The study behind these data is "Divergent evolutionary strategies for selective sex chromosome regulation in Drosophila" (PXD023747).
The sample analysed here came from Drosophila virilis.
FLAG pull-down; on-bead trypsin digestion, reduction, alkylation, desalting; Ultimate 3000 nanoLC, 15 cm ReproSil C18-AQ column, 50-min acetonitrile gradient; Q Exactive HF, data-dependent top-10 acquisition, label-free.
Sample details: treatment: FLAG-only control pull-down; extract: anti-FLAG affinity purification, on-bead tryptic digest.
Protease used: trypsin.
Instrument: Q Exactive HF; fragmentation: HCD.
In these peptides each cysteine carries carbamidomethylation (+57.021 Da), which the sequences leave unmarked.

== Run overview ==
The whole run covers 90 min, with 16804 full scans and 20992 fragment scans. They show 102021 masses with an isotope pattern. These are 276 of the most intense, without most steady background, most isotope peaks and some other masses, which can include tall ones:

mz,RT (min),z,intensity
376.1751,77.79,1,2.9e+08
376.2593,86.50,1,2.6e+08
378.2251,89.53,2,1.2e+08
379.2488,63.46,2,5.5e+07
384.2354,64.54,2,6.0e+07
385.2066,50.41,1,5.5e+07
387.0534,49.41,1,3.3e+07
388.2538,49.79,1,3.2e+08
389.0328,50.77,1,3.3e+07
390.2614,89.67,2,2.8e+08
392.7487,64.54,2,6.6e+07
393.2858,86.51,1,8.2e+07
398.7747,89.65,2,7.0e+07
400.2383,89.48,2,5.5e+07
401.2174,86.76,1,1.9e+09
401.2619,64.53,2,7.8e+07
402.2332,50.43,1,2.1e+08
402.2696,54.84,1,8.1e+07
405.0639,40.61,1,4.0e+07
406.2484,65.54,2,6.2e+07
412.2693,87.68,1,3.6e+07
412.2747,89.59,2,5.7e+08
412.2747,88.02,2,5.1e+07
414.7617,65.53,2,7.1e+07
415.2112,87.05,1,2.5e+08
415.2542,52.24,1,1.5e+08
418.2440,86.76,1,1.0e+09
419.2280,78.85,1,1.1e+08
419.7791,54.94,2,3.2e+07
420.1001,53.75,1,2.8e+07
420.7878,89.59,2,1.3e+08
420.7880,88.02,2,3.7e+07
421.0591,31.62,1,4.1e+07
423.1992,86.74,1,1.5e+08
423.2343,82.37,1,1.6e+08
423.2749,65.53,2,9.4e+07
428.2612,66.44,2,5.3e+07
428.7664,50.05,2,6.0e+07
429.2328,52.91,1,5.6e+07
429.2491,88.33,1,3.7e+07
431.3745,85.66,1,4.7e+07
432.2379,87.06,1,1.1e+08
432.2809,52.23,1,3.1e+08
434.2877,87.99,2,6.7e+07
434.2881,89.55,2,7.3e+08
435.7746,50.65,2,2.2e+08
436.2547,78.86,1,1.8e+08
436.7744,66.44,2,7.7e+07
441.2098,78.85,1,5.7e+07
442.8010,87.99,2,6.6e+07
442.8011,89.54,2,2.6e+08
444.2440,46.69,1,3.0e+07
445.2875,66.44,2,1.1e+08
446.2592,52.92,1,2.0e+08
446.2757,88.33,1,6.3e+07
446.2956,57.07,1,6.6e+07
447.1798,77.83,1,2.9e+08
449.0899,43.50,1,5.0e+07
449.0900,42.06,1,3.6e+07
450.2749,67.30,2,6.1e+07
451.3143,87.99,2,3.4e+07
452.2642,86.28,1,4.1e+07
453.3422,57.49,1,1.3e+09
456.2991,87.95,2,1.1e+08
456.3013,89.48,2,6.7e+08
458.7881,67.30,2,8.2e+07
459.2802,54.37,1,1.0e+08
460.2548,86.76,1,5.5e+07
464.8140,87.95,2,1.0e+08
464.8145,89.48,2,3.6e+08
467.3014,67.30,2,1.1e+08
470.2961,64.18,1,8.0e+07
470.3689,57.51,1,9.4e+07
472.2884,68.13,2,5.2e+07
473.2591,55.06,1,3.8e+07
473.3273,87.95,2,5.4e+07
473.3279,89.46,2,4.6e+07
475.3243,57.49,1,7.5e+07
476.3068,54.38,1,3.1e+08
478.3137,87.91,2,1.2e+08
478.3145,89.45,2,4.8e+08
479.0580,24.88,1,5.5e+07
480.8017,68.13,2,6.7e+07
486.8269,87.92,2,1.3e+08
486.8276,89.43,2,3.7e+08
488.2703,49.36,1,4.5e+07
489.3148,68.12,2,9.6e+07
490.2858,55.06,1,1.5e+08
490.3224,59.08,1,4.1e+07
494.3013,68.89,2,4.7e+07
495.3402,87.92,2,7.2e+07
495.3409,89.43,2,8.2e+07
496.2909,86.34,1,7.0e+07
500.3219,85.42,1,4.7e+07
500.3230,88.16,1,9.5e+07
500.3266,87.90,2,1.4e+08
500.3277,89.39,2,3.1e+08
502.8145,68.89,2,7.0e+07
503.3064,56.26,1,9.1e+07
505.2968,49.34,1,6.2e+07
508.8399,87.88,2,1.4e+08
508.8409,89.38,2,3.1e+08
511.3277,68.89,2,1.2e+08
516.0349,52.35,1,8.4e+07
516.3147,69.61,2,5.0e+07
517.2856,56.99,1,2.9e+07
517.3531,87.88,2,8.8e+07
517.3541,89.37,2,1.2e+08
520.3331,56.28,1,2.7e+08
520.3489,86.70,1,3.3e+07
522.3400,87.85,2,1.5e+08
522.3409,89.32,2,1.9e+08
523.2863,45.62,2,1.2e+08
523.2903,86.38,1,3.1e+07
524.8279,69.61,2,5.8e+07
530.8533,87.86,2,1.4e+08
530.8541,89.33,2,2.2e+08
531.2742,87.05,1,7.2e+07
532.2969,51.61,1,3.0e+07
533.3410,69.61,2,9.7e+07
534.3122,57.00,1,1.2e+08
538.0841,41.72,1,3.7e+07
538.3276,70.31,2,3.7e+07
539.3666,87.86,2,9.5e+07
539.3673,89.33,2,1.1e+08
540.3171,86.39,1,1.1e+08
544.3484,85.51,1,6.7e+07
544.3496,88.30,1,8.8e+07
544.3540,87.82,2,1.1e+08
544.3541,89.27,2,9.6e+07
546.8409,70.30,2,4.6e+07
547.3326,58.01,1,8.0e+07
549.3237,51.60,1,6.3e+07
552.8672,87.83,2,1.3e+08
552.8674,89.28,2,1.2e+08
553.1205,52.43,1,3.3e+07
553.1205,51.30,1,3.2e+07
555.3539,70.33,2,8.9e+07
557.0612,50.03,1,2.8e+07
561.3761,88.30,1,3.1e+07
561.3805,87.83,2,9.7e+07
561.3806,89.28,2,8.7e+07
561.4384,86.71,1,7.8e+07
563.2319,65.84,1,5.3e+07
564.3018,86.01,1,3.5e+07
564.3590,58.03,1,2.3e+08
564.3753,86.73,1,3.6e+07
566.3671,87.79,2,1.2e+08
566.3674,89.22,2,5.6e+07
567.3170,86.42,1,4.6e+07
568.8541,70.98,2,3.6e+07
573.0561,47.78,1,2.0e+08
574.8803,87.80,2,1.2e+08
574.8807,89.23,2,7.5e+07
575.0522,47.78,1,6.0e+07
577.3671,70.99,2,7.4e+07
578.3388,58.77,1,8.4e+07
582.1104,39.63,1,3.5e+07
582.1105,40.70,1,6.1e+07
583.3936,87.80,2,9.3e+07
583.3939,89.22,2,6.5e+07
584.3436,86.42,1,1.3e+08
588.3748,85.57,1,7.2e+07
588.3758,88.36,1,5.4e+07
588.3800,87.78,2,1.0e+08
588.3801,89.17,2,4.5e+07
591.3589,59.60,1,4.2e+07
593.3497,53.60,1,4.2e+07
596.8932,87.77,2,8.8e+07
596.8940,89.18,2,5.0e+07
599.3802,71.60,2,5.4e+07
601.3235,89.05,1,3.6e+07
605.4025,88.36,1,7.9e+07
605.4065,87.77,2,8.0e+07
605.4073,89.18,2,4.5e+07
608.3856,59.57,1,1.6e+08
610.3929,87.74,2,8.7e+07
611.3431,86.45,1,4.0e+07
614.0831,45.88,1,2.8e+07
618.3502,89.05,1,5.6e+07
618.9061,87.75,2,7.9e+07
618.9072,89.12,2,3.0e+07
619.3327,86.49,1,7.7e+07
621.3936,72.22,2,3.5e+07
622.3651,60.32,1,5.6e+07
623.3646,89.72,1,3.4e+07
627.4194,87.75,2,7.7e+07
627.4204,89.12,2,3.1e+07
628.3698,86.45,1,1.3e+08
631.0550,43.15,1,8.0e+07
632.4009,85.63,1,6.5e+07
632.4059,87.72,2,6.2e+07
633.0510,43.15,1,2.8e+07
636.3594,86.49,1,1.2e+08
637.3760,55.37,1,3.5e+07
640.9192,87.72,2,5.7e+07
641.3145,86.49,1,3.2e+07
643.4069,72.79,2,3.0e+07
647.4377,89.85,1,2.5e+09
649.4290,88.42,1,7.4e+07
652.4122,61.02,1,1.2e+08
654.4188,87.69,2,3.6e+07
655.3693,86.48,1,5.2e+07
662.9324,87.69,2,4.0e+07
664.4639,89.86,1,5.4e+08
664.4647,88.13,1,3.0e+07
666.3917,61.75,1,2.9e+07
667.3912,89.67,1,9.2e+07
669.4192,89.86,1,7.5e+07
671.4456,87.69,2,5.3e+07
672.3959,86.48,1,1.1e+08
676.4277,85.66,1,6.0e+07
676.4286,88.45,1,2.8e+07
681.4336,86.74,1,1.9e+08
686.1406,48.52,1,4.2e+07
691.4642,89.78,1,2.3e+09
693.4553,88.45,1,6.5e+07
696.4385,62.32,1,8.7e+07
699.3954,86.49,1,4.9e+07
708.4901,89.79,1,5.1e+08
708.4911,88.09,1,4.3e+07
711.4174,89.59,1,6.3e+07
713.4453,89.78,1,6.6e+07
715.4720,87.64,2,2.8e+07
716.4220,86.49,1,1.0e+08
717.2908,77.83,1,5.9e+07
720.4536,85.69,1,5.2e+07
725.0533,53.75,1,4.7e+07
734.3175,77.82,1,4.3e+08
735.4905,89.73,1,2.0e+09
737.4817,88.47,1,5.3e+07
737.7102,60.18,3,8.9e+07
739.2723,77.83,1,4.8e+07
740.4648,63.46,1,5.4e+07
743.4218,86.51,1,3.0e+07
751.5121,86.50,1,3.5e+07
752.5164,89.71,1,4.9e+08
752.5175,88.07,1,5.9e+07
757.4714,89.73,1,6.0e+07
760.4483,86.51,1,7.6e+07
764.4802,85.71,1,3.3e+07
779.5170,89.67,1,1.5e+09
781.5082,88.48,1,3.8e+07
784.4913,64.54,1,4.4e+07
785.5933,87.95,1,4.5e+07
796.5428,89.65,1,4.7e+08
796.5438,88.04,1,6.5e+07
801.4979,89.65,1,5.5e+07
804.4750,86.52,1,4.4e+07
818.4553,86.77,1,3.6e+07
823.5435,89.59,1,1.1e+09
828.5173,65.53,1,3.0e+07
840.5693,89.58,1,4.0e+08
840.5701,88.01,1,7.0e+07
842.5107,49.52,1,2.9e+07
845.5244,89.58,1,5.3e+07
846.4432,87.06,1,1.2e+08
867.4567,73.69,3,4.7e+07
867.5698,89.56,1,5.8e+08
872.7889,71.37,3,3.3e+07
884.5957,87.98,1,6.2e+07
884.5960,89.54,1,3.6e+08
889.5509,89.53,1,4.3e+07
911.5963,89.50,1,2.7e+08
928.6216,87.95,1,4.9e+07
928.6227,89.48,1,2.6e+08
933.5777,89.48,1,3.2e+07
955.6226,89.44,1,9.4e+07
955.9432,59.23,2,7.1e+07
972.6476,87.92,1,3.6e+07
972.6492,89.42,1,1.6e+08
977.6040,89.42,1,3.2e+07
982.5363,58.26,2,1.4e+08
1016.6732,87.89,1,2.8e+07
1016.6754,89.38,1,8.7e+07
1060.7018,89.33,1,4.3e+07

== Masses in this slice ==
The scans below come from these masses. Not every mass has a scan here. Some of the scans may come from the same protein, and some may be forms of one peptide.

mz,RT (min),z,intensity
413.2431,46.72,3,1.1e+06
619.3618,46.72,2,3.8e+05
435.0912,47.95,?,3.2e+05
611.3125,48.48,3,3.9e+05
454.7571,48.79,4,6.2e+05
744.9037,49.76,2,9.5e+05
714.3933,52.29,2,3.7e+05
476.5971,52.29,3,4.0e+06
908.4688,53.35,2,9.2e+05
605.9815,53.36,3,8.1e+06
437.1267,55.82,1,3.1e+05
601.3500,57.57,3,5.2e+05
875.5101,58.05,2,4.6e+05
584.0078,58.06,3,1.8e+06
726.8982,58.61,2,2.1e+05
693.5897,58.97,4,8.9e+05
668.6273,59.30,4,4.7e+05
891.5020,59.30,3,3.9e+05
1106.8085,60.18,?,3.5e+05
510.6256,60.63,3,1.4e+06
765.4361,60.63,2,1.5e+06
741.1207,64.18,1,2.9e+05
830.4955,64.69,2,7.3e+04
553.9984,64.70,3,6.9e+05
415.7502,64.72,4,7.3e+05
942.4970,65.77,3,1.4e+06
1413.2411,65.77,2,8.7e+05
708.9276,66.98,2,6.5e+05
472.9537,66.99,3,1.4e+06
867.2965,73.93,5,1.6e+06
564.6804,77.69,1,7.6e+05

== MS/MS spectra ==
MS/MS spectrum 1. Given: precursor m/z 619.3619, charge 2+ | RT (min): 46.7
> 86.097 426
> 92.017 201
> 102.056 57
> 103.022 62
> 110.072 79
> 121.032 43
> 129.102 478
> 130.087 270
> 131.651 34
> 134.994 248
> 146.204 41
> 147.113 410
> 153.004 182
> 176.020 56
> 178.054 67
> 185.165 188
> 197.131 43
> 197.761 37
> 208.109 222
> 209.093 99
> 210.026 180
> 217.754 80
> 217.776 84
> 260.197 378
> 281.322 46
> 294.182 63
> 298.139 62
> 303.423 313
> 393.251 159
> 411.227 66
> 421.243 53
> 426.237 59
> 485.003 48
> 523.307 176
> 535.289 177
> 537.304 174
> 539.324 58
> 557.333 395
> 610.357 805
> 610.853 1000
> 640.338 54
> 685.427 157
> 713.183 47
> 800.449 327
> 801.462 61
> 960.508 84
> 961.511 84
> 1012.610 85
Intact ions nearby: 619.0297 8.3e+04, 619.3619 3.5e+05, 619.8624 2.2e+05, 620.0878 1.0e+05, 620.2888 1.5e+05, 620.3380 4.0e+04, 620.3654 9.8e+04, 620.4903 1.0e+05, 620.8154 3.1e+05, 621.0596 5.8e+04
Possible sequences:
  QPLVDKPAEIK, 99%
Protein: [histone H3]-lysine(36) N-trimethyltransferase (Dvir\GJ13235, B4LGJ8)
Peak identities:
* 147.113 = y1 +K
* 260.197 = y2 +I
* 557.333 = y5 +PAE
* 685.427 = y6 +K
* 800.449 = y7 +D
* 1012.610 = y9 +LV
* 129.102 = y1-H2O
* 130.087 = y1-NH3
* 539.324 = y5-H2O
* 208.109 = b2-H2O
* 209.093 = b2-NH3
* 421.243 = b4-NH3
* 535.289 = b5-H2O
* 960.508 = b9-H2O
* 961.511 = b9-NH3
* 537.304 = b10-H2O^2
* 610.357 = parent-H2O^2
* 610.853 = parent-NH3^2
* 298.139 = internal-PAE
* 411.227 = internal-PAEI
* 426.237 = internal-KPAE
* 86.097 = imm(L/I)
* 102.056 = imm(E)

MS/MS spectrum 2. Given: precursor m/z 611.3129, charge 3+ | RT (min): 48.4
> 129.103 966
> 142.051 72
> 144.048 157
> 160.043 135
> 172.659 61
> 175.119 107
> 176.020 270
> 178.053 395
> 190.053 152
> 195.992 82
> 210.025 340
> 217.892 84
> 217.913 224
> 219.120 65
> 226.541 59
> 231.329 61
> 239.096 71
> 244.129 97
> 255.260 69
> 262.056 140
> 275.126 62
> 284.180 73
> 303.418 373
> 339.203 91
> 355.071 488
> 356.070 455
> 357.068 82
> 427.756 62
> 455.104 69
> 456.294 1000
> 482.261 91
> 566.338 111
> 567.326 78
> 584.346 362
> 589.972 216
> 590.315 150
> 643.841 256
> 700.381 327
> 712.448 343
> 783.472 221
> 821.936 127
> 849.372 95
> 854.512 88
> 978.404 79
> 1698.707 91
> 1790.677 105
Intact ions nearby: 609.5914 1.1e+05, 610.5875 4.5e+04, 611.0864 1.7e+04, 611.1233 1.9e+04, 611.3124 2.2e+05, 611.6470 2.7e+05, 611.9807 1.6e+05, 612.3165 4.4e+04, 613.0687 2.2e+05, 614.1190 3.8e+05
Possible sequences:
  [+42.0106]-M[+15.9949]DKLTSDEAAKQPALR, 99%
Protein: [histone H3]-lysine(36) N-trimethyltransferase (Dvir\GJ13235, B4LGJ8)
Peak identities:
* 175.119 = y1 +R
* 456.294 = y4 +PAL
* 584.346 = y5 +Q
* 712.448 = y6 +K
* 783.472 = y7 +A
* 854.512 = y8 +A
* 427.756 = y8^2
* 643.841 = y12^2
* 700.381 = y13^2 +L
* 821.936 = y15^2 +DK
* 190.053 = b1 +[+42.0106]-M[+15.9949]
* 849.372 = b7
* 978.404 = b8 +E
* 567.326 = y5-NH3
* 482.261 = b4-CH4SO

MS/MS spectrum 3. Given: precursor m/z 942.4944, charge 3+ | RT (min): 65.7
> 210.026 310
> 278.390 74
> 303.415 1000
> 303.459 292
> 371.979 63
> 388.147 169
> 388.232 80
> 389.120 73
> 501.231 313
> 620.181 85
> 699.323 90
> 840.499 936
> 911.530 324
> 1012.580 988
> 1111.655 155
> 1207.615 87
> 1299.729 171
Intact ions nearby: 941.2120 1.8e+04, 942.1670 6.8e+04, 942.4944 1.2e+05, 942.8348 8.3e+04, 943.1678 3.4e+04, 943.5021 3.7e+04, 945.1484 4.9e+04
Possible sequences:
  IDSNAPTPTSQLAASASTVTAPIIEVNR selected as M+1, 90%
Protein: [histone H3]-lysine(36) N-trimethyltransferase (Dvir\GJ13235, B4LGJ8)
Peak identities:
* 388.232 = y3 +VNR
* 840.499 = y7
* 911.530 = y8 +A
* 1012.580 = y9 +T
* 1111.655 = y10 +V
* 1299.729 = y12 +ST
* 501.231 = b5
* 699.323 = b7 +PT
* 1207.615 = b12-H2O
* 388.147 = internal-DSNA

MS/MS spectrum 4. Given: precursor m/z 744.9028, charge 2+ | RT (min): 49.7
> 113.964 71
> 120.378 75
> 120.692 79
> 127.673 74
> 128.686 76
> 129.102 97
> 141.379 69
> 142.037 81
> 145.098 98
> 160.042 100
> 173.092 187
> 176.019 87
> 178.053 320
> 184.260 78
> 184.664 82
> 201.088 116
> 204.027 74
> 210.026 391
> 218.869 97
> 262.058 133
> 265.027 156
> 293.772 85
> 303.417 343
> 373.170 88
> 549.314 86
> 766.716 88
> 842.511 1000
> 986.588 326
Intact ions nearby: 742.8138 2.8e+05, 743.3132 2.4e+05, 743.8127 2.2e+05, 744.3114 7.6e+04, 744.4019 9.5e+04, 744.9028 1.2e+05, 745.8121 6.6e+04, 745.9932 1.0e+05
Possible sequences:
  TAAEEPKLDLATTK selected as M+1, 60%
  other, 40%
Protein: [histone H3]-lysine(36) N-trimethyltransferase (Dvir\GJ13235, B4LGJ8), if the peptide is right
Peak identities:
* 986.588 = y9
* 173.092 = b2 +TA
* 373.170 = b4 +AE
* 129.102 = y1-H2O
* 549.314 = y10-H2O^2
* 145.098 = a2

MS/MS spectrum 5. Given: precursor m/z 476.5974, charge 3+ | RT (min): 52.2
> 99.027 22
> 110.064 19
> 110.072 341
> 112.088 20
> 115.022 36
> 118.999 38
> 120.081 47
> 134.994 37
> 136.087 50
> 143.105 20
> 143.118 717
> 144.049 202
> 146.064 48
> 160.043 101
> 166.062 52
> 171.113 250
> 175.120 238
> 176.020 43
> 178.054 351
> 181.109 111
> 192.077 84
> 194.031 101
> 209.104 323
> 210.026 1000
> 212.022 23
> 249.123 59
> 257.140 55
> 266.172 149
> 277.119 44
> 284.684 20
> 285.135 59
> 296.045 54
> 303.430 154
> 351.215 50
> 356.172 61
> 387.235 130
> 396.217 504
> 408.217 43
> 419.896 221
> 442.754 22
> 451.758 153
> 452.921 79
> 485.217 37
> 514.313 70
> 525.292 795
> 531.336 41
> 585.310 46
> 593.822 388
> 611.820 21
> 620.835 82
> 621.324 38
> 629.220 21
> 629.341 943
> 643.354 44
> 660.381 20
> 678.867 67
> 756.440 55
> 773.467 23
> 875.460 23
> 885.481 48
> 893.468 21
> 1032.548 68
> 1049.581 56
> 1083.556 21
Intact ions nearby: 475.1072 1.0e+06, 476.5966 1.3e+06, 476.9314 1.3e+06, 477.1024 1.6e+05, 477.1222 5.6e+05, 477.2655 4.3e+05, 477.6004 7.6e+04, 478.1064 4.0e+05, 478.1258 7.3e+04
Possible sequences:
  AVAHFELESLRR, 99%
Protein: [histone H3]-lysine(36) N-trimethyltransferase (Dvir\GJ13235, B4LGJ8)
Peak identities:
* 175.120 = y1 +R
* 531.336 = y4 +SLR
* 266.172 = y4^2
* 660.381 = y5 +E
* 773.467 = y6 +L
* 387.235 = y6^2
* 451.758 = y7^2 +E
* 1049.581 = y8 +F
* 525.292 = y8^2
* 593.822 = y9^2 +H
* 396.217 = y9^3
* 629.341 = y10^2 +A
* 419.896 = y10^3
* 452.921 = y11^3 +V
* 171.113 = b2 +AV
* 514.313 = y4-NH3
* 643.354 = y5-NH3
* 756.440 = y6-NH3
* 885.481 = y7-NH3
* 442.754 = y7-H2O^2
* 1032.548 = y8-NH3
* 585.310 = y9-NH3^2
* 143.118 = a2
* 181.109 = internal-AH-CO
* 209.104 = internal-AH
* 249.123 = internal-FE-CO
* 257.140 = internal-HF-CO
* 277.119 = internal-FE
* 285.135 = internal-HF
* 356.172 = internal-AHF
* 485.217 = internal-AHFE
* 110.072 = imm(H)
* 112.088 = imm(R-NH3)
* 120.081 = imm(F)

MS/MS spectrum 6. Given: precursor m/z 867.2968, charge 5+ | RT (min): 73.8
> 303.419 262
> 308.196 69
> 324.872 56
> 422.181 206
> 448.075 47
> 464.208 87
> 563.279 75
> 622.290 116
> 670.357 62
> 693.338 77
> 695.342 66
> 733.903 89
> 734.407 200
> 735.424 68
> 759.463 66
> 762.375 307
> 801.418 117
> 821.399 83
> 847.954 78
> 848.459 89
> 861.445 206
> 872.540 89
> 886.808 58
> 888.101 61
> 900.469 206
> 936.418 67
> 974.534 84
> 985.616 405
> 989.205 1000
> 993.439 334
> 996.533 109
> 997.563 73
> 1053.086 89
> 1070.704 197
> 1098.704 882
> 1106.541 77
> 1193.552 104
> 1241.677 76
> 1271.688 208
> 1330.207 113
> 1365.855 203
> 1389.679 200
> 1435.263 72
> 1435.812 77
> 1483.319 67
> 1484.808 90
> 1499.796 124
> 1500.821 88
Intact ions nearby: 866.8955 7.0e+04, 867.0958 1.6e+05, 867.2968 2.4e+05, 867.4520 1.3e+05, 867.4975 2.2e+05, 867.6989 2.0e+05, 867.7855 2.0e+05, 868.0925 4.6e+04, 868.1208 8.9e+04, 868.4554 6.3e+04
Possible sequences:
  LITPRPPPLLPAVPPLPTLDMFTKPKPMPSLIVAQVSSDR selected as M+2, 90%
Protein: [histone H3]-lysine(36) N-trimethyltransferase (Dvir\GJ13235, B4LGJ8)
Peak identities:
* 464.208 = y4
* 563.279 = y5 +V
* 762.375 = y7 +AQ
* 861.445 = y8 +V
* 974.534 = y9 +I
* 1271.688 = y12 +PSL
* 1499.796 = y14 +PM
* 886.808 = y24^3
* 1483.319 = y27^2 +PPL
* 989.205 = y27^3
* 872.540 = b8
* 985.616 = b9 +L
* 1098.704 = b10 +L
* 1365.855 = b13 +PAV
* 1070.704 = a10
* 308.196 = internal-PPL

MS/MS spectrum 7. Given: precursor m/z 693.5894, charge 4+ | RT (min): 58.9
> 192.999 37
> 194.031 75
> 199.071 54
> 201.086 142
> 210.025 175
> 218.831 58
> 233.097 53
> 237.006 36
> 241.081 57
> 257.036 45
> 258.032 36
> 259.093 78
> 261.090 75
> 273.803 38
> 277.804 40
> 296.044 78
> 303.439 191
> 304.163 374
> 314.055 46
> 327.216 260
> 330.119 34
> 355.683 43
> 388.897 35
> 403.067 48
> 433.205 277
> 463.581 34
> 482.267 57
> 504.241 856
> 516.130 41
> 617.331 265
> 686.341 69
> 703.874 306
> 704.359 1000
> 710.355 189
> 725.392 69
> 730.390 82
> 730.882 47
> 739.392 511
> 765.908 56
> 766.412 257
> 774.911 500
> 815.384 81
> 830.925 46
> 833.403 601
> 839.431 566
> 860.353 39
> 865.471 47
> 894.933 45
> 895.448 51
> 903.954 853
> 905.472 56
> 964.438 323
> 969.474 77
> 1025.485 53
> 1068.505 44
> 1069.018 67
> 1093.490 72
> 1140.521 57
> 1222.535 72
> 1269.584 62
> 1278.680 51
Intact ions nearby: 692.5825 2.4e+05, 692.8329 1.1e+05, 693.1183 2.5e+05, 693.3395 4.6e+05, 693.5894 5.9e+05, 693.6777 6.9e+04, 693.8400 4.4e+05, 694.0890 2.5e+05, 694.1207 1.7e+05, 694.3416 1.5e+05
Possible sequences:
  LGRPPKVNAQESEAAEEMESLAEER selected as M+1, 99%
Protein: [histone H3]-lysine(36) N-trimethyltransferase (Dvir\GJ13235, B4LGJ8)
Peak identities:
* 304.163 = y2 +ER
* 433.205 = y3 +E
* 504.241 = y4 +A
* 617.331 = y5 +L
* 704.359 = y6 +S
* 833.403 = y7 +E
* 964.438 = y8 +M
* 1093.490 = y9 +E
* 1222.535 = y10 +E
* 815.384 = y22^3
* 327.216 = b3 +LGR
* 703.874 = b13^2
* 739.392 = b14^2 +A
* 774.911 = b15^2 +A
* 839.431 = b16^2 +E
* 903.954 = b17^2 +E
* 969.474 = b18^2 +M
* 686.341 = y6-H2O
* 730.390 = b14-H2O^2
* 730.882 = b14-NH3^2
* 765.908 = b15-H2O^2
* 830.925 = b16-NH3^2
* 895.448 = b17-NH3^2
* 1025.485 = b19-NH3^2
* 1068.505 = b20-H2O^2
* 201.086 = internal-EA
* 233.097 = internal-EM-CO
* 241.081 = internal-EE-H2O
* 259.093 = internal-EE
* 261.090 = internal-EM
* 766.412 = b15-H2O^2 isotope

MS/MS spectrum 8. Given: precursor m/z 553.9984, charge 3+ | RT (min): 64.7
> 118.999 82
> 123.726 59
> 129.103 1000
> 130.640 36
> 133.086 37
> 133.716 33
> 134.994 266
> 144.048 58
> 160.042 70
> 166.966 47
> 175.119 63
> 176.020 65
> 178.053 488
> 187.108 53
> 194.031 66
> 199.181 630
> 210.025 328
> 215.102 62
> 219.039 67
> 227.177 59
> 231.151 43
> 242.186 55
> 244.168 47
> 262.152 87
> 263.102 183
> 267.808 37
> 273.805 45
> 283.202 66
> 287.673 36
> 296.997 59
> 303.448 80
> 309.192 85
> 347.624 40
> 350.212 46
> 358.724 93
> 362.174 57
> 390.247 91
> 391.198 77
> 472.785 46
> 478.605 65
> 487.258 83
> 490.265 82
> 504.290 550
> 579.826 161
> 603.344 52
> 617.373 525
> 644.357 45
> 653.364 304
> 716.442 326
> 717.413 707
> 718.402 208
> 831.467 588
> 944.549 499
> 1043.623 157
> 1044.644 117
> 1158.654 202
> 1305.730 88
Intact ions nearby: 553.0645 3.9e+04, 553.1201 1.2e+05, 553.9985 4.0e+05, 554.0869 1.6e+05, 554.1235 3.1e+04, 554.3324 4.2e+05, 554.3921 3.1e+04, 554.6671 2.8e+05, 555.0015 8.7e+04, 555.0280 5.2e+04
Possible sequences:
  IIKFDVLDVLNKSR, 99%
Protein: [histone H3]-lysine(36) N-trimethyltransferase (Dvir\GJ13235, B4LGJ8)
Peak identities:
* 175.119 = y1 +R
* 262.152 = y2 +S
* 390.247 = y3 +K
* 504.290 = y4 +N
* 831.467 = y7 +DVL
* 1158.654 = y10 +DVL
* 579.826 = y10^2
* 1305.730 = y11 +F
* 653.364 = y11^2
* 717.413 = y12^2 +K
* 227.177 = b2 +II
* 617.373 = b5 +KFD
* 309.192 = b5^2
* 716.442 = b6 +V
* 358.724 = b6^2
* 944.549 = b8 +LD
* 472.785 = b8^2
* 1043.623 = b9 +V
* 487.258 = y4-NH3
* 644.357 = y11-H2O^2
* 350.212 = b6-NH3^2
* 199.181 = a2
* 187.108 = internal-DV-CO
* 215.102 = internal-DV
* 242.186 = internal-IK
* 263.102 = internal-FD
* 362.174 = internal-FDV
* 391.198 = internal-KFD
* 490.265 = internal-KFDV

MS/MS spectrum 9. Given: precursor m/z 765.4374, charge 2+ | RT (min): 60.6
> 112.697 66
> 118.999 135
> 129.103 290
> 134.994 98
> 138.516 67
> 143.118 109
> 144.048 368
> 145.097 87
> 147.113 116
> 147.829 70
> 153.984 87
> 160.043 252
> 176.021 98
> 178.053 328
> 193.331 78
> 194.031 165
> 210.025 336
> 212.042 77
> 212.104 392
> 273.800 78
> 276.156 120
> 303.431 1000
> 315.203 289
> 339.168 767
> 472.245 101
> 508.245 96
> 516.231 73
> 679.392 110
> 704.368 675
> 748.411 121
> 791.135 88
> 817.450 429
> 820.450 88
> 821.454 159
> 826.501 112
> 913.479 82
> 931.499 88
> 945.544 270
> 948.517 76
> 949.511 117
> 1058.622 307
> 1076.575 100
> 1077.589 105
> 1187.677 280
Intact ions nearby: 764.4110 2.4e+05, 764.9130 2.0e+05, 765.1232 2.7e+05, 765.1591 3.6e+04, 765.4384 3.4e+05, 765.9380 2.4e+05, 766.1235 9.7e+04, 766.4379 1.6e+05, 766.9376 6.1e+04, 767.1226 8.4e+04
Possible sequences:
  ATGIELKLPVTMEK, 99%
Protein: [histone H3]-lysine(36) N-trimethyltransferase (Dvir\GJ13235, B4LGJ8)
Peak identities:
* 147.113 = y1 +K
* 276.156 = y2 +E
* 508.245 = y4 +TM
* 704.368 = y6 +PV
* 817.450 = y7 +L
* 945.544 = y8 +K
* 1058.622 = y9 +L
* 1187.677 = y10 +E
* 679.392 = y12^2 +GI
* 472.245 = b5
* 826.501 = b8 +LKL
* 129.103 = y1-H2O
* 212.104 = b3-H2O
* 145.097 = a2

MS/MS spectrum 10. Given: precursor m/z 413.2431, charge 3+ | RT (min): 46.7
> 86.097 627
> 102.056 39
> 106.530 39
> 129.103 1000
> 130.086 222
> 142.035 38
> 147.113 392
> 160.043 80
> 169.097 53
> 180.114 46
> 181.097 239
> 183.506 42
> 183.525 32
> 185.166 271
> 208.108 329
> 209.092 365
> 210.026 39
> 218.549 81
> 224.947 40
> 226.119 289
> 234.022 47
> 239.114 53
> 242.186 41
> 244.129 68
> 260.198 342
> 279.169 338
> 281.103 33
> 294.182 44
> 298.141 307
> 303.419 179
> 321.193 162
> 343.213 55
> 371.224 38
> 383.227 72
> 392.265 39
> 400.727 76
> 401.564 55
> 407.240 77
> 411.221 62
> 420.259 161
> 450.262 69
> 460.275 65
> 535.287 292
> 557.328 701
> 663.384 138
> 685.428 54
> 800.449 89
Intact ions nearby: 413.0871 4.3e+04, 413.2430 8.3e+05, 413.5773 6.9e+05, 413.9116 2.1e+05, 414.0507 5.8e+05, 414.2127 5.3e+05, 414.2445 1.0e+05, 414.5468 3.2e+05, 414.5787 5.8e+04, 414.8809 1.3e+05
Same neutral mass as scan 1, at another charge and at about the same time. Shared peaks include that scan's y1, y2, y5, y6 and y7.
Possible sequences:
  QPLVDKPAEIK, 99%
Protein: [histone H3]-lysine(36) N-trimethyltransferase (Dvir\GJ13235, B4LGJ8)
Peak identities:
* 147.113 = y1 +K
* 260.198 = y2 +I
* 460.275 = y4 +AE
* 557.328 = y5 +P
* 279.169 = y5^2
* 685.428 = y6 +K
* 343.213 = y6^2
* 800.449 = y7 +D
* 400.727 = y7^2
* 450.262 = y8^2 +V
* 226.119 = b2 +QP
* 129.103 = y1-H2O
* 130.086 = y1-NH3
* 242.186 = y2-H2O
* 371.224 = y3-H2O
* 208.108 = b2-H2O
* 209.092 = b2-NH3
* 321.193 = b3-H2O
* 420.259 = b4-H2O
* 535.287 = b5-H2O
* 663.384 = b6-H2O
* 407.240 = parent-H2O^3
* 169.097 = internal-PA
* 244.129 = internal-DK
* 298.141 = internal-PAE
* 411.221 = internal-PAEI
* 86.097 = imm(L/I)
* 102.056 = imm(E)

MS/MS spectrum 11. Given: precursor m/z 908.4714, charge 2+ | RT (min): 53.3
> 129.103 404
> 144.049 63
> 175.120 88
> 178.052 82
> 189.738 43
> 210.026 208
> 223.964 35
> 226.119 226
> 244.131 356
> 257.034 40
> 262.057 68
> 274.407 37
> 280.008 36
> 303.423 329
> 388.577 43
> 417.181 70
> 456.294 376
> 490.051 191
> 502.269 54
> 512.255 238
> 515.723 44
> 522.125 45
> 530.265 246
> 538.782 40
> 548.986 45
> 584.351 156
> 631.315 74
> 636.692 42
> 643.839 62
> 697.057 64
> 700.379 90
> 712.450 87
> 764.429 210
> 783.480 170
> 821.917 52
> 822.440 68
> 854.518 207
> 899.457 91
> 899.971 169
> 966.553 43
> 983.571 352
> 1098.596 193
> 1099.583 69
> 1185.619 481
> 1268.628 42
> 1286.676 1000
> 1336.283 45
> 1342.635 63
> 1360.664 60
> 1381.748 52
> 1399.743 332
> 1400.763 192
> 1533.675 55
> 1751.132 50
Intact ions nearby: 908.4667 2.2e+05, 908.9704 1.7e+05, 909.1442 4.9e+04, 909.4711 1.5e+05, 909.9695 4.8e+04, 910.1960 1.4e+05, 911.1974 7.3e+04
Compared with scan 2, this peptide measures about 15.99 Da lighter. The peaks in common include scan 2's y1, y4, y5, y6, y7, y8, y12^2 and y13^2.
Possible sequences:
  [+42.0106]-MDKLTSDEAAKQPALR, 99%
Protein: [histone H3]-lysine(36) N-trimethyltransferase (Dvir\GJ13235, B4LGJ8)
Peak identities:
* 175.120 = y1 +R
* 456.294 = y4 +PAL
* 584.351 = y5 +Q
* 712.450 = y6 +K
* 783.480 = y7 +A
* 854.518 = y8 +A
* 983.571 = y9 +E
* 1098.596 = y10 +D
* 1185.619 = y11 +S
* 1286.676 = y12 +T
* 643.839 = y12^2
* 1399.743 = y13 +L
* 700.379 = y13^2
* 764.429 = y14^2 +K
* 417.181 = b3 +[+42.0106]-MDK
* 530.265 = b4 +L
* 631.315 = b5 +T
* 1360.664 = b12
* 966.553 = y9-NH3
* 1381.748 = y13-H2O
* 512.255 = b4-H2O
* 1342.635 = b12-H2O
* 502.269 = a4
* 899.457 = parent-H2O^2
* 899.971 = parent-NH3^2
* 226.119 = internal-QP
* 244.131 = internal-DK

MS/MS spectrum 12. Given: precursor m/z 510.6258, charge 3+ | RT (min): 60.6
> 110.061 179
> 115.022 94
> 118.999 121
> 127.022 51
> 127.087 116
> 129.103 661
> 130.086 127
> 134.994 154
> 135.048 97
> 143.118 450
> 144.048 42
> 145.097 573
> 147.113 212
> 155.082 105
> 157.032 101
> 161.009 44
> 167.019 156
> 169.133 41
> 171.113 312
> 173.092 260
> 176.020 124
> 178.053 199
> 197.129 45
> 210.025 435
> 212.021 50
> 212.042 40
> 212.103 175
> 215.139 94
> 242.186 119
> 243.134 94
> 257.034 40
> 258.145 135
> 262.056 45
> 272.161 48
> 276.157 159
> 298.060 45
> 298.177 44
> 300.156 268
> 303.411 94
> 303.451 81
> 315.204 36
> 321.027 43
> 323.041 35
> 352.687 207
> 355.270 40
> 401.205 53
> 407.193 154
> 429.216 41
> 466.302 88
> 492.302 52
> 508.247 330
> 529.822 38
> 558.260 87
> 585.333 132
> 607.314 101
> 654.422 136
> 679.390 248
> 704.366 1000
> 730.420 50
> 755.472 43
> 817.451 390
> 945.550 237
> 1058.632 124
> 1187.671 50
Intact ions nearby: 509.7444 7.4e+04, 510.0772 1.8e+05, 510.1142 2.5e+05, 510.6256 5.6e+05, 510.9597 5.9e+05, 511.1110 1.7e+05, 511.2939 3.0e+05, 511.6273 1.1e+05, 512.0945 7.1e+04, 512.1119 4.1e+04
The same neutral mass as scan 9, in a different charge state and at about the same time. Shared peaks include that scan's y2, y4, y6, y7, y8, y9, y10 and y12^2.
Possible sequences:
  ATGIELKLPVTMEK, 99%
Protein: [histone H3]-lysine(36) N-trimethyltransferase (Dvir\GJ13235, B4LGJ8)
Peak identities:
* 147.113 = y1 +K
* 276.157 = y2 +E
* 407.193 = y3 +M
* 508.247 = y4 +T
* 607.314 = y5 +V
* 704.366 = y6 +P
* 352.687 = y6^2
* 817.451 = y7 +L
* 945.550 = y8 +K
* 1058.632 = y9 +L
* 529.822 = y9^2
* 1187.671 = y10 +E
* 679.390 = y12^2 +GI
* 173.092 = b2 +AT
* 585.333 = b6
* 129.103 = y1-H2O
* 130.086 = y1-NH3
* 258.145 = y2-H2O
* 155.082 = b2-H2O
* 212.103 = b3-H2O
* 145.097 = a2
* 143.118 = internal-GI-CO
* 169.133 = internal-PV-CO
* 171.113 = internal-GI
* 197.129 = internal-PV
* 215.139 = internal-IE-CO
* 242.186 = internal-LK
* 243.134 = internal-IE
* 272.161 = internal-TGI
* 298.177 = internal-PVT
* 300.156 = internal-GIE
* 355.270 = internal-LKL
* 401.205 = internal-TGIE
* 429.216 = internal-PVTM
* 558.260 = internal-PVTME

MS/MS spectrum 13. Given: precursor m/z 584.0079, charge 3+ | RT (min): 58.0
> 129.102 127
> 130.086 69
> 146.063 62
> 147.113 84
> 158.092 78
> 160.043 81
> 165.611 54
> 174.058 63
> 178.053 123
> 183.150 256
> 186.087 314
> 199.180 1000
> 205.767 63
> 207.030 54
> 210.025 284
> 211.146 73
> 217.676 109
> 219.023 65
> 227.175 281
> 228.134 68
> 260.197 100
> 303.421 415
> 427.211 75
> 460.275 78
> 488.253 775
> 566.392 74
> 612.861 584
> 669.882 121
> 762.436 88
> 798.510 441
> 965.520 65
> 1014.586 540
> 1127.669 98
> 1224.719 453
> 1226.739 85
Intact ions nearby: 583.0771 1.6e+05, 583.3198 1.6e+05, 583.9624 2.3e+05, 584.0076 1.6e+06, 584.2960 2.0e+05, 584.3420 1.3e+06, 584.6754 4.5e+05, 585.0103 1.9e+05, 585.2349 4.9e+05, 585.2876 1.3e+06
Possible sequences:
  LLNANPISEPLKAELK, 99%
Protein: [histone H3]-lysine(36) N-trimethyltransferase (Dvir\GJ13235, B4LGJ8)
Peak identities:
* 147.113 = y1 +K
* 260.197 = y2 +L
* 460.275 = y4 +AE
* 798.510 = y7 +PLK
* 1014.586 = y9 +SE
* 1127.669 = y10 +I
* 1224.719 = y11 +P
* 612.861 = y11^2
* 669.882 = y12^2 +N
* 762.436 = y14^2 +NA
* 227.175 = b2 +LL
* 129.102 = y1-H2O
* 130.086 = y1-NH3
* 199.180 = a2
* 158.092 = internal-NA-CO
* 183.150 = internal-PI-CO
* 186.087 = internal-NA
* 211.146 = internal-PI
* 228.134 = internal-LN

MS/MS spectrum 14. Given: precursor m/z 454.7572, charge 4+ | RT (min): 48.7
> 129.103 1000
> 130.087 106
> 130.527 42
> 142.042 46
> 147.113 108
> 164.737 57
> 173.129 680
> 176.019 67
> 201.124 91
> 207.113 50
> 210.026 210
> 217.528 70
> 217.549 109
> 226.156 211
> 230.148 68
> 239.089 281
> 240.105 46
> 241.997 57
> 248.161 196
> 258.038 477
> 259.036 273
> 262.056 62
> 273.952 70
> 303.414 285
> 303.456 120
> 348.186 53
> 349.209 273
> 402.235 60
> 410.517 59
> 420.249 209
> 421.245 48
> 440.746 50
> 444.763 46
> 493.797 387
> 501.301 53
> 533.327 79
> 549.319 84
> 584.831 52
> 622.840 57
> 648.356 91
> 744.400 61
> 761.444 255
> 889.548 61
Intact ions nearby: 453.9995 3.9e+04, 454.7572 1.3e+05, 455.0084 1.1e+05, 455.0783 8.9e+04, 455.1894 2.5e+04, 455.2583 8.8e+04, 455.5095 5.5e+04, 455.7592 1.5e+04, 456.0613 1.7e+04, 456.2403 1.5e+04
Possible sequences:
  TVKTAAEEPKLDLATTK, 99%
Protein: [histone H3]-lysine(36) N-trimethyltransferase (Dvir\GJ13235, B4LGJ8)
Peak identities:
* 147.113 = y1 +K
* 248.161 = y2 +T
* 349.209 = y3 +T
* 420.249 = y4 +A
* 533.327 = y5 +L
* 648.356 = y6 +D
* 761.444 = y7 +L
* 493.797 = y9^2 +PK
* 622.840 = y11^2 +EE
* 744.400 = y14^2 +TAA
* 201.124 = b2 +TV
* 501.301 = b5 +KTA
* 584.831 = b11^2
* 129.103 = y1-H2O
* 130.087 = y1-NH3
* 230.148 = y2-H2O
* 402.235 = y4-H2O
* 549.319 = y10-H2O^2
* 173.129 = a2
* 226.156 = internal-PK

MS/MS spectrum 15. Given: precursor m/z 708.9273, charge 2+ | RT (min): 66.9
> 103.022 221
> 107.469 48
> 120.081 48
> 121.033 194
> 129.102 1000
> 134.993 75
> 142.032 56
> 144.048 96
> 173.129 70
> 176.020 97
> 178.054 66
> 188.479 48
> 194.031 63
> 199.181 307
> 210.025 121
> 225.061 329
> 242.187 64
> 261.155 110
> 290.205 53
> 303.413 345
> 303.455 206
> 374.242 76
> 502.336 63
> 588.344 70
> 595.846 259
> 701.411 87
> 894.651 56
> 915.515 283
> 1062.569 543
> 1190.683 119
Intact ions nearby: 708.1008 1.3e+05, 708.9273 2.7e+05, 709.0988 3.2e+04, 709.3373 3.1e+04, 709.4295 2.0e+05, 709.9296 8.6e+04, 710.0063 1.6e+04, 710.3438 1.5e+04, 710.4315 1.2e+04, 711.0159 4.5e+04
Compared with scan 8, the neutral mass is about 243.13 Da lighter. Moved by the same mass, divided by the ion's charge: that scan's y4 to 261.155 (y2 here), y7 to 588.344 (y5 here), y10 to 915.515 (y8 here), y12^2 to 595.846 (y10^2 here).
Possible sequences:
  IIKFDVLDVLNK, 99%
Protein: [histone H3]-lysine(36) N-trimethyltransferase (Dvir\GJ13235, B4LGJ8)
Peak identities:
* 261.155 = y2 +NK
* 374.242 = y3 +L
* 588.344 = y5 +DV
* 701.411 = y6 +L
* 915.515 = y8 +DV
* 1062.569 = y9 +F
* 1190.683 = y10 +K
* 595.846 = y10^2
* 502.336 = b4
* 129.102 = y1-H2O
* 199.181 = a2
* 120.081 = imm(F)

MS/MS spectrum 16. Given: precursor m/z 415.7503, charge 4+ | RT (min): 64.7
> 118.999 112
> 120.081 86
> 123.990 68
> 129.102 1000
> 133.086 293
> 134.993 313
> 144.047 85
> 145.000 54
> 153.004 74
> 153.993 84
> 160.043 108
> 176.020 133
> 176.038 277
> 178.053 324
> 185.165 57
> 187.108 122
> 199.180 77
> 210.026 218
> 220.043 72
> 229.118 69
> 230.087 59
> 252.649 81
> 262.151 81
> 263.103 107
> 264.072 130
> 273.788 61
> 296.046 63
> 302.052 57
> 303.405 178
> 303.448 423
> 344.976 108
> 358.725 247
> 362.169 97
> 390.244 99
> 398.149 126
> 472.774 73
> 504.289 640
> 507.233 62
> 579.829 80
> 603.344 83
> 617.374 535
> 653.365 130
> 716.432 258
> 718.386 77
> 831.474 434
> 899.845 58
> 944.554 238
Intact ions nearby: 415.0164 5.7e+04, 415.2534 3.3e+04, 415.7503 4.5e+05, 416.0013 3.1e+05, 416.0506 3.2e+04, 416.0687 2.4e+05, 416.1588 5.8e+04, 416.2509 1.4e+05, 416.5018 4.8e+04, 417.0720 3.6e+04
Same neutral mass as scan 8, at another charge and at about the same time. The peaks in common include that scan's b8, b8^2, y2, y3, y4, y7, y10^2 and y11^2.
Possible sequences:
  IIKFDVLDVLNKSR, 99%
Protein: [histone H3]-lysine(36) N-trimethyltransferase (Dvir\GJ13235, B4LGJ8)
Peak identities:
* 262.151 = y2 +SR
* 390.244 = y3 +K
* 504.289 = y4 +N
* 252.649 = y4^2
* 831.474 = y7 +DVL
* 579.829 = y10^2 +DVL
* 653.365 = y11^2 +F
* 617.374 = b5
* 716.432 = b6 +V
* 358.725 = b6^2
* 944.554 = b8 +LD
* 472.774 = b8^2
* 199.180 = a2
* 362.169 = internal-FDV
* 120.081 = imm(F)

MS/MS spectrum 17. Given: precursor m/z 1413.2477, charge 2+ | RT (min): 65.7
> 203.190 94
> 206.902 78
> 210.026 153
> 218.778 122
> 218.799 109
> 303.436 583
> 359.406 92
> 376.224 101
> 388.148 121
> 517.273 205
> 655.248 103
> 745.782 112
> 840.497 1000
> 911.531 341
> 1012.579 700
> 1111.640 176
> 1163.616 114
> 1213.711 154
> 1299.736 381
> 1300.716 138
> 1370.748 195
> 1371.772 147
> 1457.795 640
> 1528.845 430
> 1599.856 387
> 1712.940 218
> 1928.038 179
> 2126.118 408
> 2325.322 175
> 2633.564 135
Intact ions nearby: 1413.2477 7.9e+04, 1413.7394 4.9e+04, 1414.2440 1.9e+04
Possible sequences:
  IDSNAPTPTSQLAASASTVTAPIIEVNR selected as M+1, 85%
  other, 15%
Protein: [histone H3]-lysine(36) N-trimethyltransferase (Dvir\GJ13235, B4LGJ8)
Peak identities:
* 517.273 = y4
* 840.497 = y7 +PII
* 911.531 = y8 +A
* 1012.579 = y9 +T
* 1111.640 = y10 +V
* 1299.736 = y12 +ST
* 1370.748 = y13 +A
* 1457.795 = y14 +S
* 1528.845 = y15 +A
* 1599.856 = y16 +A
* 1712.940 = y17 +L
* 1928.038 = y19 +SQ
* 2126.118 = y21 +PT
* 388.148 = internal-DSNA

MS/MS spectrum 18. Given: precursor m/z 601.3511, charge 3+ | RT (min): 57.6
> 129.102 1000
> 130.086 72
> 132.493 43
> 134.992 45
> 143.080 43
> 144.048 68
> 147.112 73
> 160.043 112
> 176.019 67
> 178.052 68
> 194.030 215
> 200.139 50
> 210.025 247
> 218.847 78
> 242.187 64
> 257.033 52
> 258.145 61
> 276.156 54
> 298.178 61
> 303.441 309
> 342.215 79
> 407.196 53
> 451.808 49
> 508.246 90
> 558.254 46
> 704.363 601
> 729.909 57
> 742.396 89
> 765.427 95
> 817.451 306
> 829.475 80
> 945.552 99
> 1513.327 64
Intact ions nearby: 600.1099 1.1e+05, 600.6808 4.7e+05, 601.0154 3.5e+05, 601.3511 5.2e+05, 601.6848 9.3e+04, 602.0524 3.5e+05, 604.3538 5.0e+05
Possible sequences:
  AAKATGIELKLPVTMEK selected as M+2, 99%
Protein: [histone H3]-lysine(36) N-trimethyltransferase (Dvir\GJ13235, B4LGJ8)
Peak identities:
* 147.112 = y1 +K
* 276.156 = y2 +E
* 407.196 = y3 +M
* 508.246 = y4 +T
* 704.363 = y6 +PV
* 817.451 = y7 +L
* 945.552 = y8 +K
* 729.909 = y13^2
* 765.427 = y14^2 +A
* 829.475 = y15^2 +K
* 143.080 = b2 +AA
* 342.215 = b4 +KA
* 742.396 = b8
* 129.102 = y1-H2O
* 130.086 = y1-NH3
* 258.145 = y2-H2O
* 298.178 = b7-H2O^2
* 200.139 = internal-AK
* 242.187 = internal-LK
* 558.254 = internal-PVTME

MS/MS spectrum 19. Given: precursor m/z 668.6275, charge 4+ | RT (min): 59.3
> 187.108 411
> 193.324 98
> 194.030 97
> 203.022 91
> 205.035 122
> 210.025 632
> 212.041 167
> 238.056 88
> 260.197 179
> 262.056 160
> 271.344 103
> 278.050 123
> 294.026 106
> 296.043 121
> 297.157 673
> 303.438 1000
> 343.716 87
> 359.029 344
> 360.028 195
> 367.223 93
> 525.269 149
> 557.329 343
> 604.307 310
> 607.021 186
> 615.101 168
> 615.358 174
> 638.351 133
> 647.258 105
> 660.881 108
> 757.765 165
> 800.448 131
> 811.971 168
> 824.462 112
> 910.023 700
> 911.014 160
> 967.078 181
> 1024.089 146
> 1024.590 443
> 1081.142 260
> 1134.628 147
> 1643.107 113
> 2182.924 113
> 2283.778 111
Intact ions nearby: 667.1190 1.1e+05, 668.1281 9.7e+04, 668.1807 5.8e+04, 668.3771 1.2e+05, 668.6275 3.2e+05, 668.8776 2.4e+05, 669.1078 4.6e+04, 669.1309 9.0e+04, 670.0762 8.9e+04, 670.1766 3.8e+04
Possible sequences:
  DVPAQIDLPVTQRQPLVDKPAEIK selected as M+1, 90%
Protein: [histone H3]-lysine(36) N-trimethyltransferase (Dvir\GJ13235, B4LGJ8)
Peak identities:
* 260.197 = y2 +IK
* 557.329 = y5 +PAE
* 800.448 = y7 +DK
* 811.971 = y14^2
* 910.023 = y16^2 +PV
* 607.021 = y16^3
* 1024.089 = y18^2 +DL
* 187.108 = a2
* 297.157 = internal-PAQ
* 525.269 = internal-PAQID
* 638.351 = internal-PAQIDL
* 1024.590 = y18^2 isotope

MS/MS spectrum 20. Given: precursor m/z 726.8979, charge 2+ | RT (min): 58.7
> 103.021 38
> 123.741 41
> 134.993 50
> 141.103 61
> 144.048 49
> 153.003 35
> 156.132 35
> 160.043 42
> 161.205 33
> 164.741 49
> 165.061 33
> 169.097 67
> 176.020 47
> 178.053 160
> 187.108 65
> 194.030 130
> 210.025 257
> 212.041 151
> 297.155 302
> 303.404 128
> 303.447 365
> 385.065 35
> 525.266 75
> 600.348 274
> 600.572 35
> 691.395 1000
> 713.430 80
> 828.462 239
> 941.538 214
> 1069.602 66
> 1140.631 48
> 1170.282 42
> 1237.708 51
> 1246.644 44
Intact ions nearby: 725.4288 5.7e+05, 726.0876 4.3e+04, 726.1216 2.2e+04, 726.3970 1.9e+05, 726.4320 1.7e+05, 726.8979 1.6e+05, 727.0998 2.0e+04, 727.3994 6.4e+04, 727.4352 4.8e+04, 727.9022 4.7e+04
Possible sequences:
  DVPAQIDLPVTQR selected as M+1, 99%
Protein: [histone H3]-lysine(36) N-trimethyltransferase (Dvir\GJ13235, B4LGJ8)
Peak identities:
* 600.348 = y5
* 713.430 = y6 +L
* 828.462 = y7 +D
* 941.538 = y8 +I
* 1069.602 = y9 +Q
* 1140.631 = y10 +A
* 1237.708 = y11 +P
* 187.108 = a2
* 297.155 = internal-PAQ
* 525.266 = internal-PAQID

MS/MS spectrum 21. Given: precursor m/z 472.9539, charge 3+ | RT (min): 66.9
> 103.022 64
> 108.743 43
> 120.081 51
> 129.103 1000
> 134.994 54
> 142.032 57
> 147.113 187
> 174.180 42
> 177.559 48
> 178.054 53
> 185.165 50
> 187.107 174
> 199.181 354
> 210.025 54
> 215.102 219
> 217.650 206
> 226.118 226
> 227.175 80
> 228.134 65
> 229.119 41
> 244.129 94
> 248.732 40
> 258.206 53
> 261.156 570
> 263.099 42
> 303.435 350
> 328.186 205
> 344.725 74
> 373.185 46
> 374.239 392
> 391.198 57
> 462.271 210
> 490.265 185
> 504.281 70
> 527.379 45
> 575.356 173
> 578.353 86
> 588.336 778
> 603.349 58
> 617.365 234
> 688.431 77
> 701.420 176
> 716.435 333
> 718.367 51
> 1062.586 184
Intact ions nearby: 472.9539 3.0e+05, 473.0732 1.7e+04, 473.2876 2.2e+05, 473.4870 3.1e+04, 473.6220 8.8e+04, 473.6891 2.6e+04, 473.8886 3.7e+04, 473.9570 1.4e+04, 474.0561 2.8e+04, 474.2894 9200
Same neutral mass as scan 15, in a different charge state and at about the same time. Recurring here: that scan's y2, y3, y5, y6 and y9.
Possible sequences:
  IIKFDVLDVLNK, 99%
Protein: [histone H3]-lysine(36) N-trimethyltransferase (Dvir\GJ13235, B4LGJ8)
Peak identities:
* 147.113 = y1 +K
* 261.156 = y2 +N
* 374.239 = y3 +L
* 588.336 = y5 +DV
* 701.420 = y6 +L
* 1062.586 = y9 +FDV
* 227.175 = b2 +II
* 617.365 = b5 +KFD
* 716.435 = b6 +V
* 129.103 = y1-H2O
* 244.129 = y2-NH3
* 199.181 = a2
* 187.107 = internal-DV-CO
* 215.102 = internal-DV
* 228.134 = internal-LN
* 229.119 = internal-LD
* 328.186 = internal-DVL
* 391.198 = internal-KFD
* 490.265 = internal-KFDV
* 504.281 = internal-IKFD
* 120.081 = imm(F)

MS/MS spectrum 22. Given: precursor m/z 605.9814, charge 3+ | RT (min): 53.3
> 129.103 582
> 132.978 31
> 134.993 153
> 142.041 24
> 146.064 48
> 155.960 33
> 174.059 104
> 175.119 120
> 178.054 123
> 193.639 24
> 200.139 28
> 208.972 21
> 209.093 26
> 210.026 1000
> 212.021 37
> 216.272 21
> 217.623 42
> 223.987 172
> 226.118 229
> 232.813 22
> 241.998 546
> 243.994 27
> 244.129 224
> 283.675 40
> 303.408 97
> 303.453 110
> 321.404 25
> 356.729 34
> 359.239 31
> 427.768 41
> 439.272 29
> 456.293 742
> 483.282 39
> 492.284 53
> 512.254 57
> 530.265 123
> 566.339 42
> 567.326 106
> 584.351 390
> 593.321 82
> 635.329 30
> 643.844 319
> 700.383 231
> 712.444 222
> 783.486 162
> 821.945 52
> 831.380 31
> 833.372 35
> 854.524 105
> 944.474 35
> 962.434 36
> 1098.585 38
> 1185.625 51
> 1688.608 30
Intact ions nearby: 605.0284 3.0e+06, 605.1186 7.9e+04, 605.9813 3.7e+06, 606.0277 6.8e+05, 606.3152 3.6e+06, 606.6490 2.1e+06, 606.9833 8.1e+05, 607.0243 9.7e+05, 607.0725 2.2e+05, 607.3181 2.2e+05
Same neutral mass as scan 11, at another charge and at about the same time. Recurring here: that scan's y5, y6, y7, y8, y10, y11, y12^2 and y13^2.
Possible sequences:
  [+42.0106]-MDKLTSDEAAKQPALR, 99%
Protein: [histone H3]-lysine(36) N-trimethyltransferase (Dvir\GJ13235, B4LGJ8)
Peak identities:
* 175.119 = y1 +R
* 359.239 = y3 +AL
* 456.293 = y4 +P
* 584.351 = y5 +Q
* 712.444 = y6 +K
* 356.729 = y6^2
* 783.486 = y7 +A
* 854.524 = y8 +A
* 427.768 = y8^2
* 492.284 = y9^2 +E
* 1098.585 = y10 +D
* 1185.625 = y11 +S
* 593.321 = y11^2
* 643.844 = y12^2 +T
* 700.383 = y13^2 +L
* 821.945 = y15^2 +DK
* 174.059 = b1 +[+42.0106]-M
* 209.093 = b3^2 +DK
* 530.265 = b4 +L
* 833.372 = b7 +TSD
* 439.272 = y4-NH3
* 567.326 = y5-NH3
* 483.282 = y9-H2O^2
* 635.329 = y12-NH3^2
* 512.254 = b4-H2O
* 146.064 = a1
* 200.139 = internal-AK
* 226.118 = internal-QP
* 244.129 = internal-DK

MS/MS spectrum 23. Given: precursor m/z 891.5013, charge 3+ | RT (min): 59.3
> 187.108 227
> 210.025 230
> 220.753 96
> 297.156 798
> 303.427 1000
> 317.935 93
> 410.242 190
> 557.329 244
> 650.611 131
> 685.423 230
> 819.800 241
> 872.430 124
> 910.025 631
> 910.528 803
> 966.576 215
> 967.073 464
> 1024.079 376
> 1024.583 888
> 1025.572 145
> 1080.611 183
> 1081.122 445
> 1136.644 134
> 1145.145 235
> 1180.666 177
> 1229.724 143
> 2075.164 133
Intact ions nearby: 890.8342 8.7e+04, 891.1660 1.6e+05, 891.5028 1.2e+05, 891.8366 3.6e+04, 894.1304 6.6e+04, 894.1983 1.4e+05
Possible sequences:
  DVPAQIDLPVTQRQPLVDKPAEIK selected as M+2, 50%
  DVPAQ[+0.9840]IDLPVTQRQPLVDKPAEIK selected as M+1, 30%
  other, 20%
Protein: [histone H3]-lysine(36) N-trimethyltransferase (Dvir\GJ13235, B4LGJ8), if the peptide is right
Peak identities for the first candidate:
* 557.329 = y5
* 685.423 = y6 +K
* 910.025 = y16^2
* 1024.079 = y18^2 +DL
* 187.108 = a2
* 297.156 = internal-PAQ
* 410.242 = internal-PAQI
* 910.528 = y16^2 isotope
* 1024.583 = y18^2 isotope

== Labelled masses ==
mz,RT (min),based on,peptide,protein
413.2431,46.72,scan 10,QPLVDKPAEIK,[histone H3]-lysine(36) N-trimethyltransferase (B4LGJ8)
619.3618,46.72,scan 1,QPLVDKPAEIK,[histone H3]-lysine(36) N-trimethyltransferase (B4LGJ8)
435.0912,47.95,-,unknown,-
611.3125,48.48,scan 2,[+42.0106]-M[+15.9949]DKLTSDEAAKQPALR,[histone H3]-lysine(36) N-trimethyltransferase (B4LGJ8)
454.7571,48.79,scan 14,TVKTAAEEPKLDLATTK,[histone H3]-lysine(36) N-trimethyltransferase (B4LGJ8)
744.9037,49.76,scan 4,TAAEEPKLDLATTK selected as M+1 (uncertain),"[histone H3]-lysine(36) N-trimethyltransferase (B4LGJ8), if the peptide is right"
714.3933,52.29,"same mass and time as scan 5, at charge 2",AVAHFELESLRR,[histone H3]-lysine(36) N-trimethyltransferase (B4LGJ8)
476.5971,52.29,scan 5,AVAHFELESLRR,[histone H3]-lysine(36) N-trimethyltransferase (B4LGJ8)
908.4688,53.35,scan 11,[+42.0106]-MDKLTSDEAAKQPALR,[histone H3]-lysine(36) N-trimethyltransferase (B4LGJ8)
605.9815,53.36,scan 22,[+42.0106]-MDKLTSDEAAKQPALR,[histone H3]-lysine(36) N-trimethyltransferase (B4LGJ8)
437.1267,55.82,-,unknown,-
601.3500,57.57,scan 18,AAKATGIELKLPVTMEK selected as M+2,[histone H3]-lysine(36) N-trimethyltransferase (B4LGJ8)
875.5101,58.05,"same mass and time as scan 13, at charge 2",LLNANPISEPLKAELK,[histone H3]-lysine(36) N-trimethyltransferase (B4LGJ8)
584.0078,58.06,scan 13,LLNANPISEPLKAELK,[histone H3]-lysine(36) N-trimethyltransferase (B4LGJ8)
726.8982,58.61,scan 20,DVPAQIDLPVTQR selected as M+1,[histone H3]-lysine(36) N-trimethyltransferase (B4LGJ8)
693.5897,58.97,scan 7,LGRPPKVNAQESEAAEEMESLAEER selected as M+1,[histone H3]-lysine(36) N-trimethyltransferase (B4LGJ8)
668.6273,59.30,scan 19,DVPAQIDLPVTQRQPLVDKPAEIK selected as M+1,[histone H3]-lysine(36) N-trimethyltransferase (B4LGJ8)
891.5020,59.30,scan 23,DVPAQIDLPVTQRQPLVDKPAEIK selected as M+2 (uncertain),"[histone H3]-lysine(36) N-trimethyltransferase (B4LGJ8), if the peptide is right"
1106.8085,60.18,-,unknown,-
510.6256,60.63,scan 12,ATGIELKLPVTMEK,[histone H3]-lysine(36) N-trimethyltransferase (B4LGJ8)
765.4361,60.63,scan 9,ATGIELKLPVTMEK,[histone H3]-lysine(36) N-trimethyltransferase (B4LGJ8)
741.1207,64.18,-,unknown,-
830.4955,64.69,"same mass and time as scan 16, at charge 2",IIKFDVLDVLNKSR,[histone H3]-lysine(36) N-trimethyltransferase (B4LGJ8)
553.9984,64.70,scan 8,IIKFDVLDVLNKSR,[histone H3]-lysine(36) N-trimethyltransferase (B4LGJ8)
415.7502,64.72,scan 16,IIKFDVLDVLNKSR,[histone H3]-lysine(36) N-trimethyltransferase (B4LGJ8)
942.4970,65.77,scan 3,IDSNAPTPTSQLAASASTVTAPIIEVNR selected as M+1,[histone H3]-lysine(36) N-trimethyltransferase (B4LGJ8)
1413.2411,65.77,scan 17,IDSNAPTPTSQLAASASTVTAPIIEVNR selected as M+1,[histone H3]-lysine(36) N-trimethyltransferase (B4LGJ8)
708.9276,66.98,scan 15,IIKFDVLDVLNK,[histone H3]-lysine(36) N-trimethyltransferase (B4LGJ8)
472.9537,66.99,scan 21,IIKFDVLDVLNK,[histone H3]-lysine(36) N-trimethyltransferase (B4LGJ8)
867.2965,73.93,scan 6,LITPRPPPLLPAVPPLPTLDMFTKPKPMPSLIVAQVSSDR selected as M+2,[histone H3]-lysine(36) N-trimethyltransferase (B4LGJ8)
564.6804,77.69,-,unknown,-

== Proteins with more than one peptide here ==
- Scans 1, 2, 3, 5, 6, 7, 8, 9, 10, 11, 12, 13, 14, 15, 16, 17, 18, 19, 20, 21 and 22: 14 peptides of [histone H3]-lysine(36) N-trimethyltransferase (Dvir\GJ13235, B4LGJ8). These scans cover residues 1-16, 19-43, 60-73, 84-151, 530-574, 597-620 and 658-674 of its 2005 residues. Scans 4 and 23 may belong here too.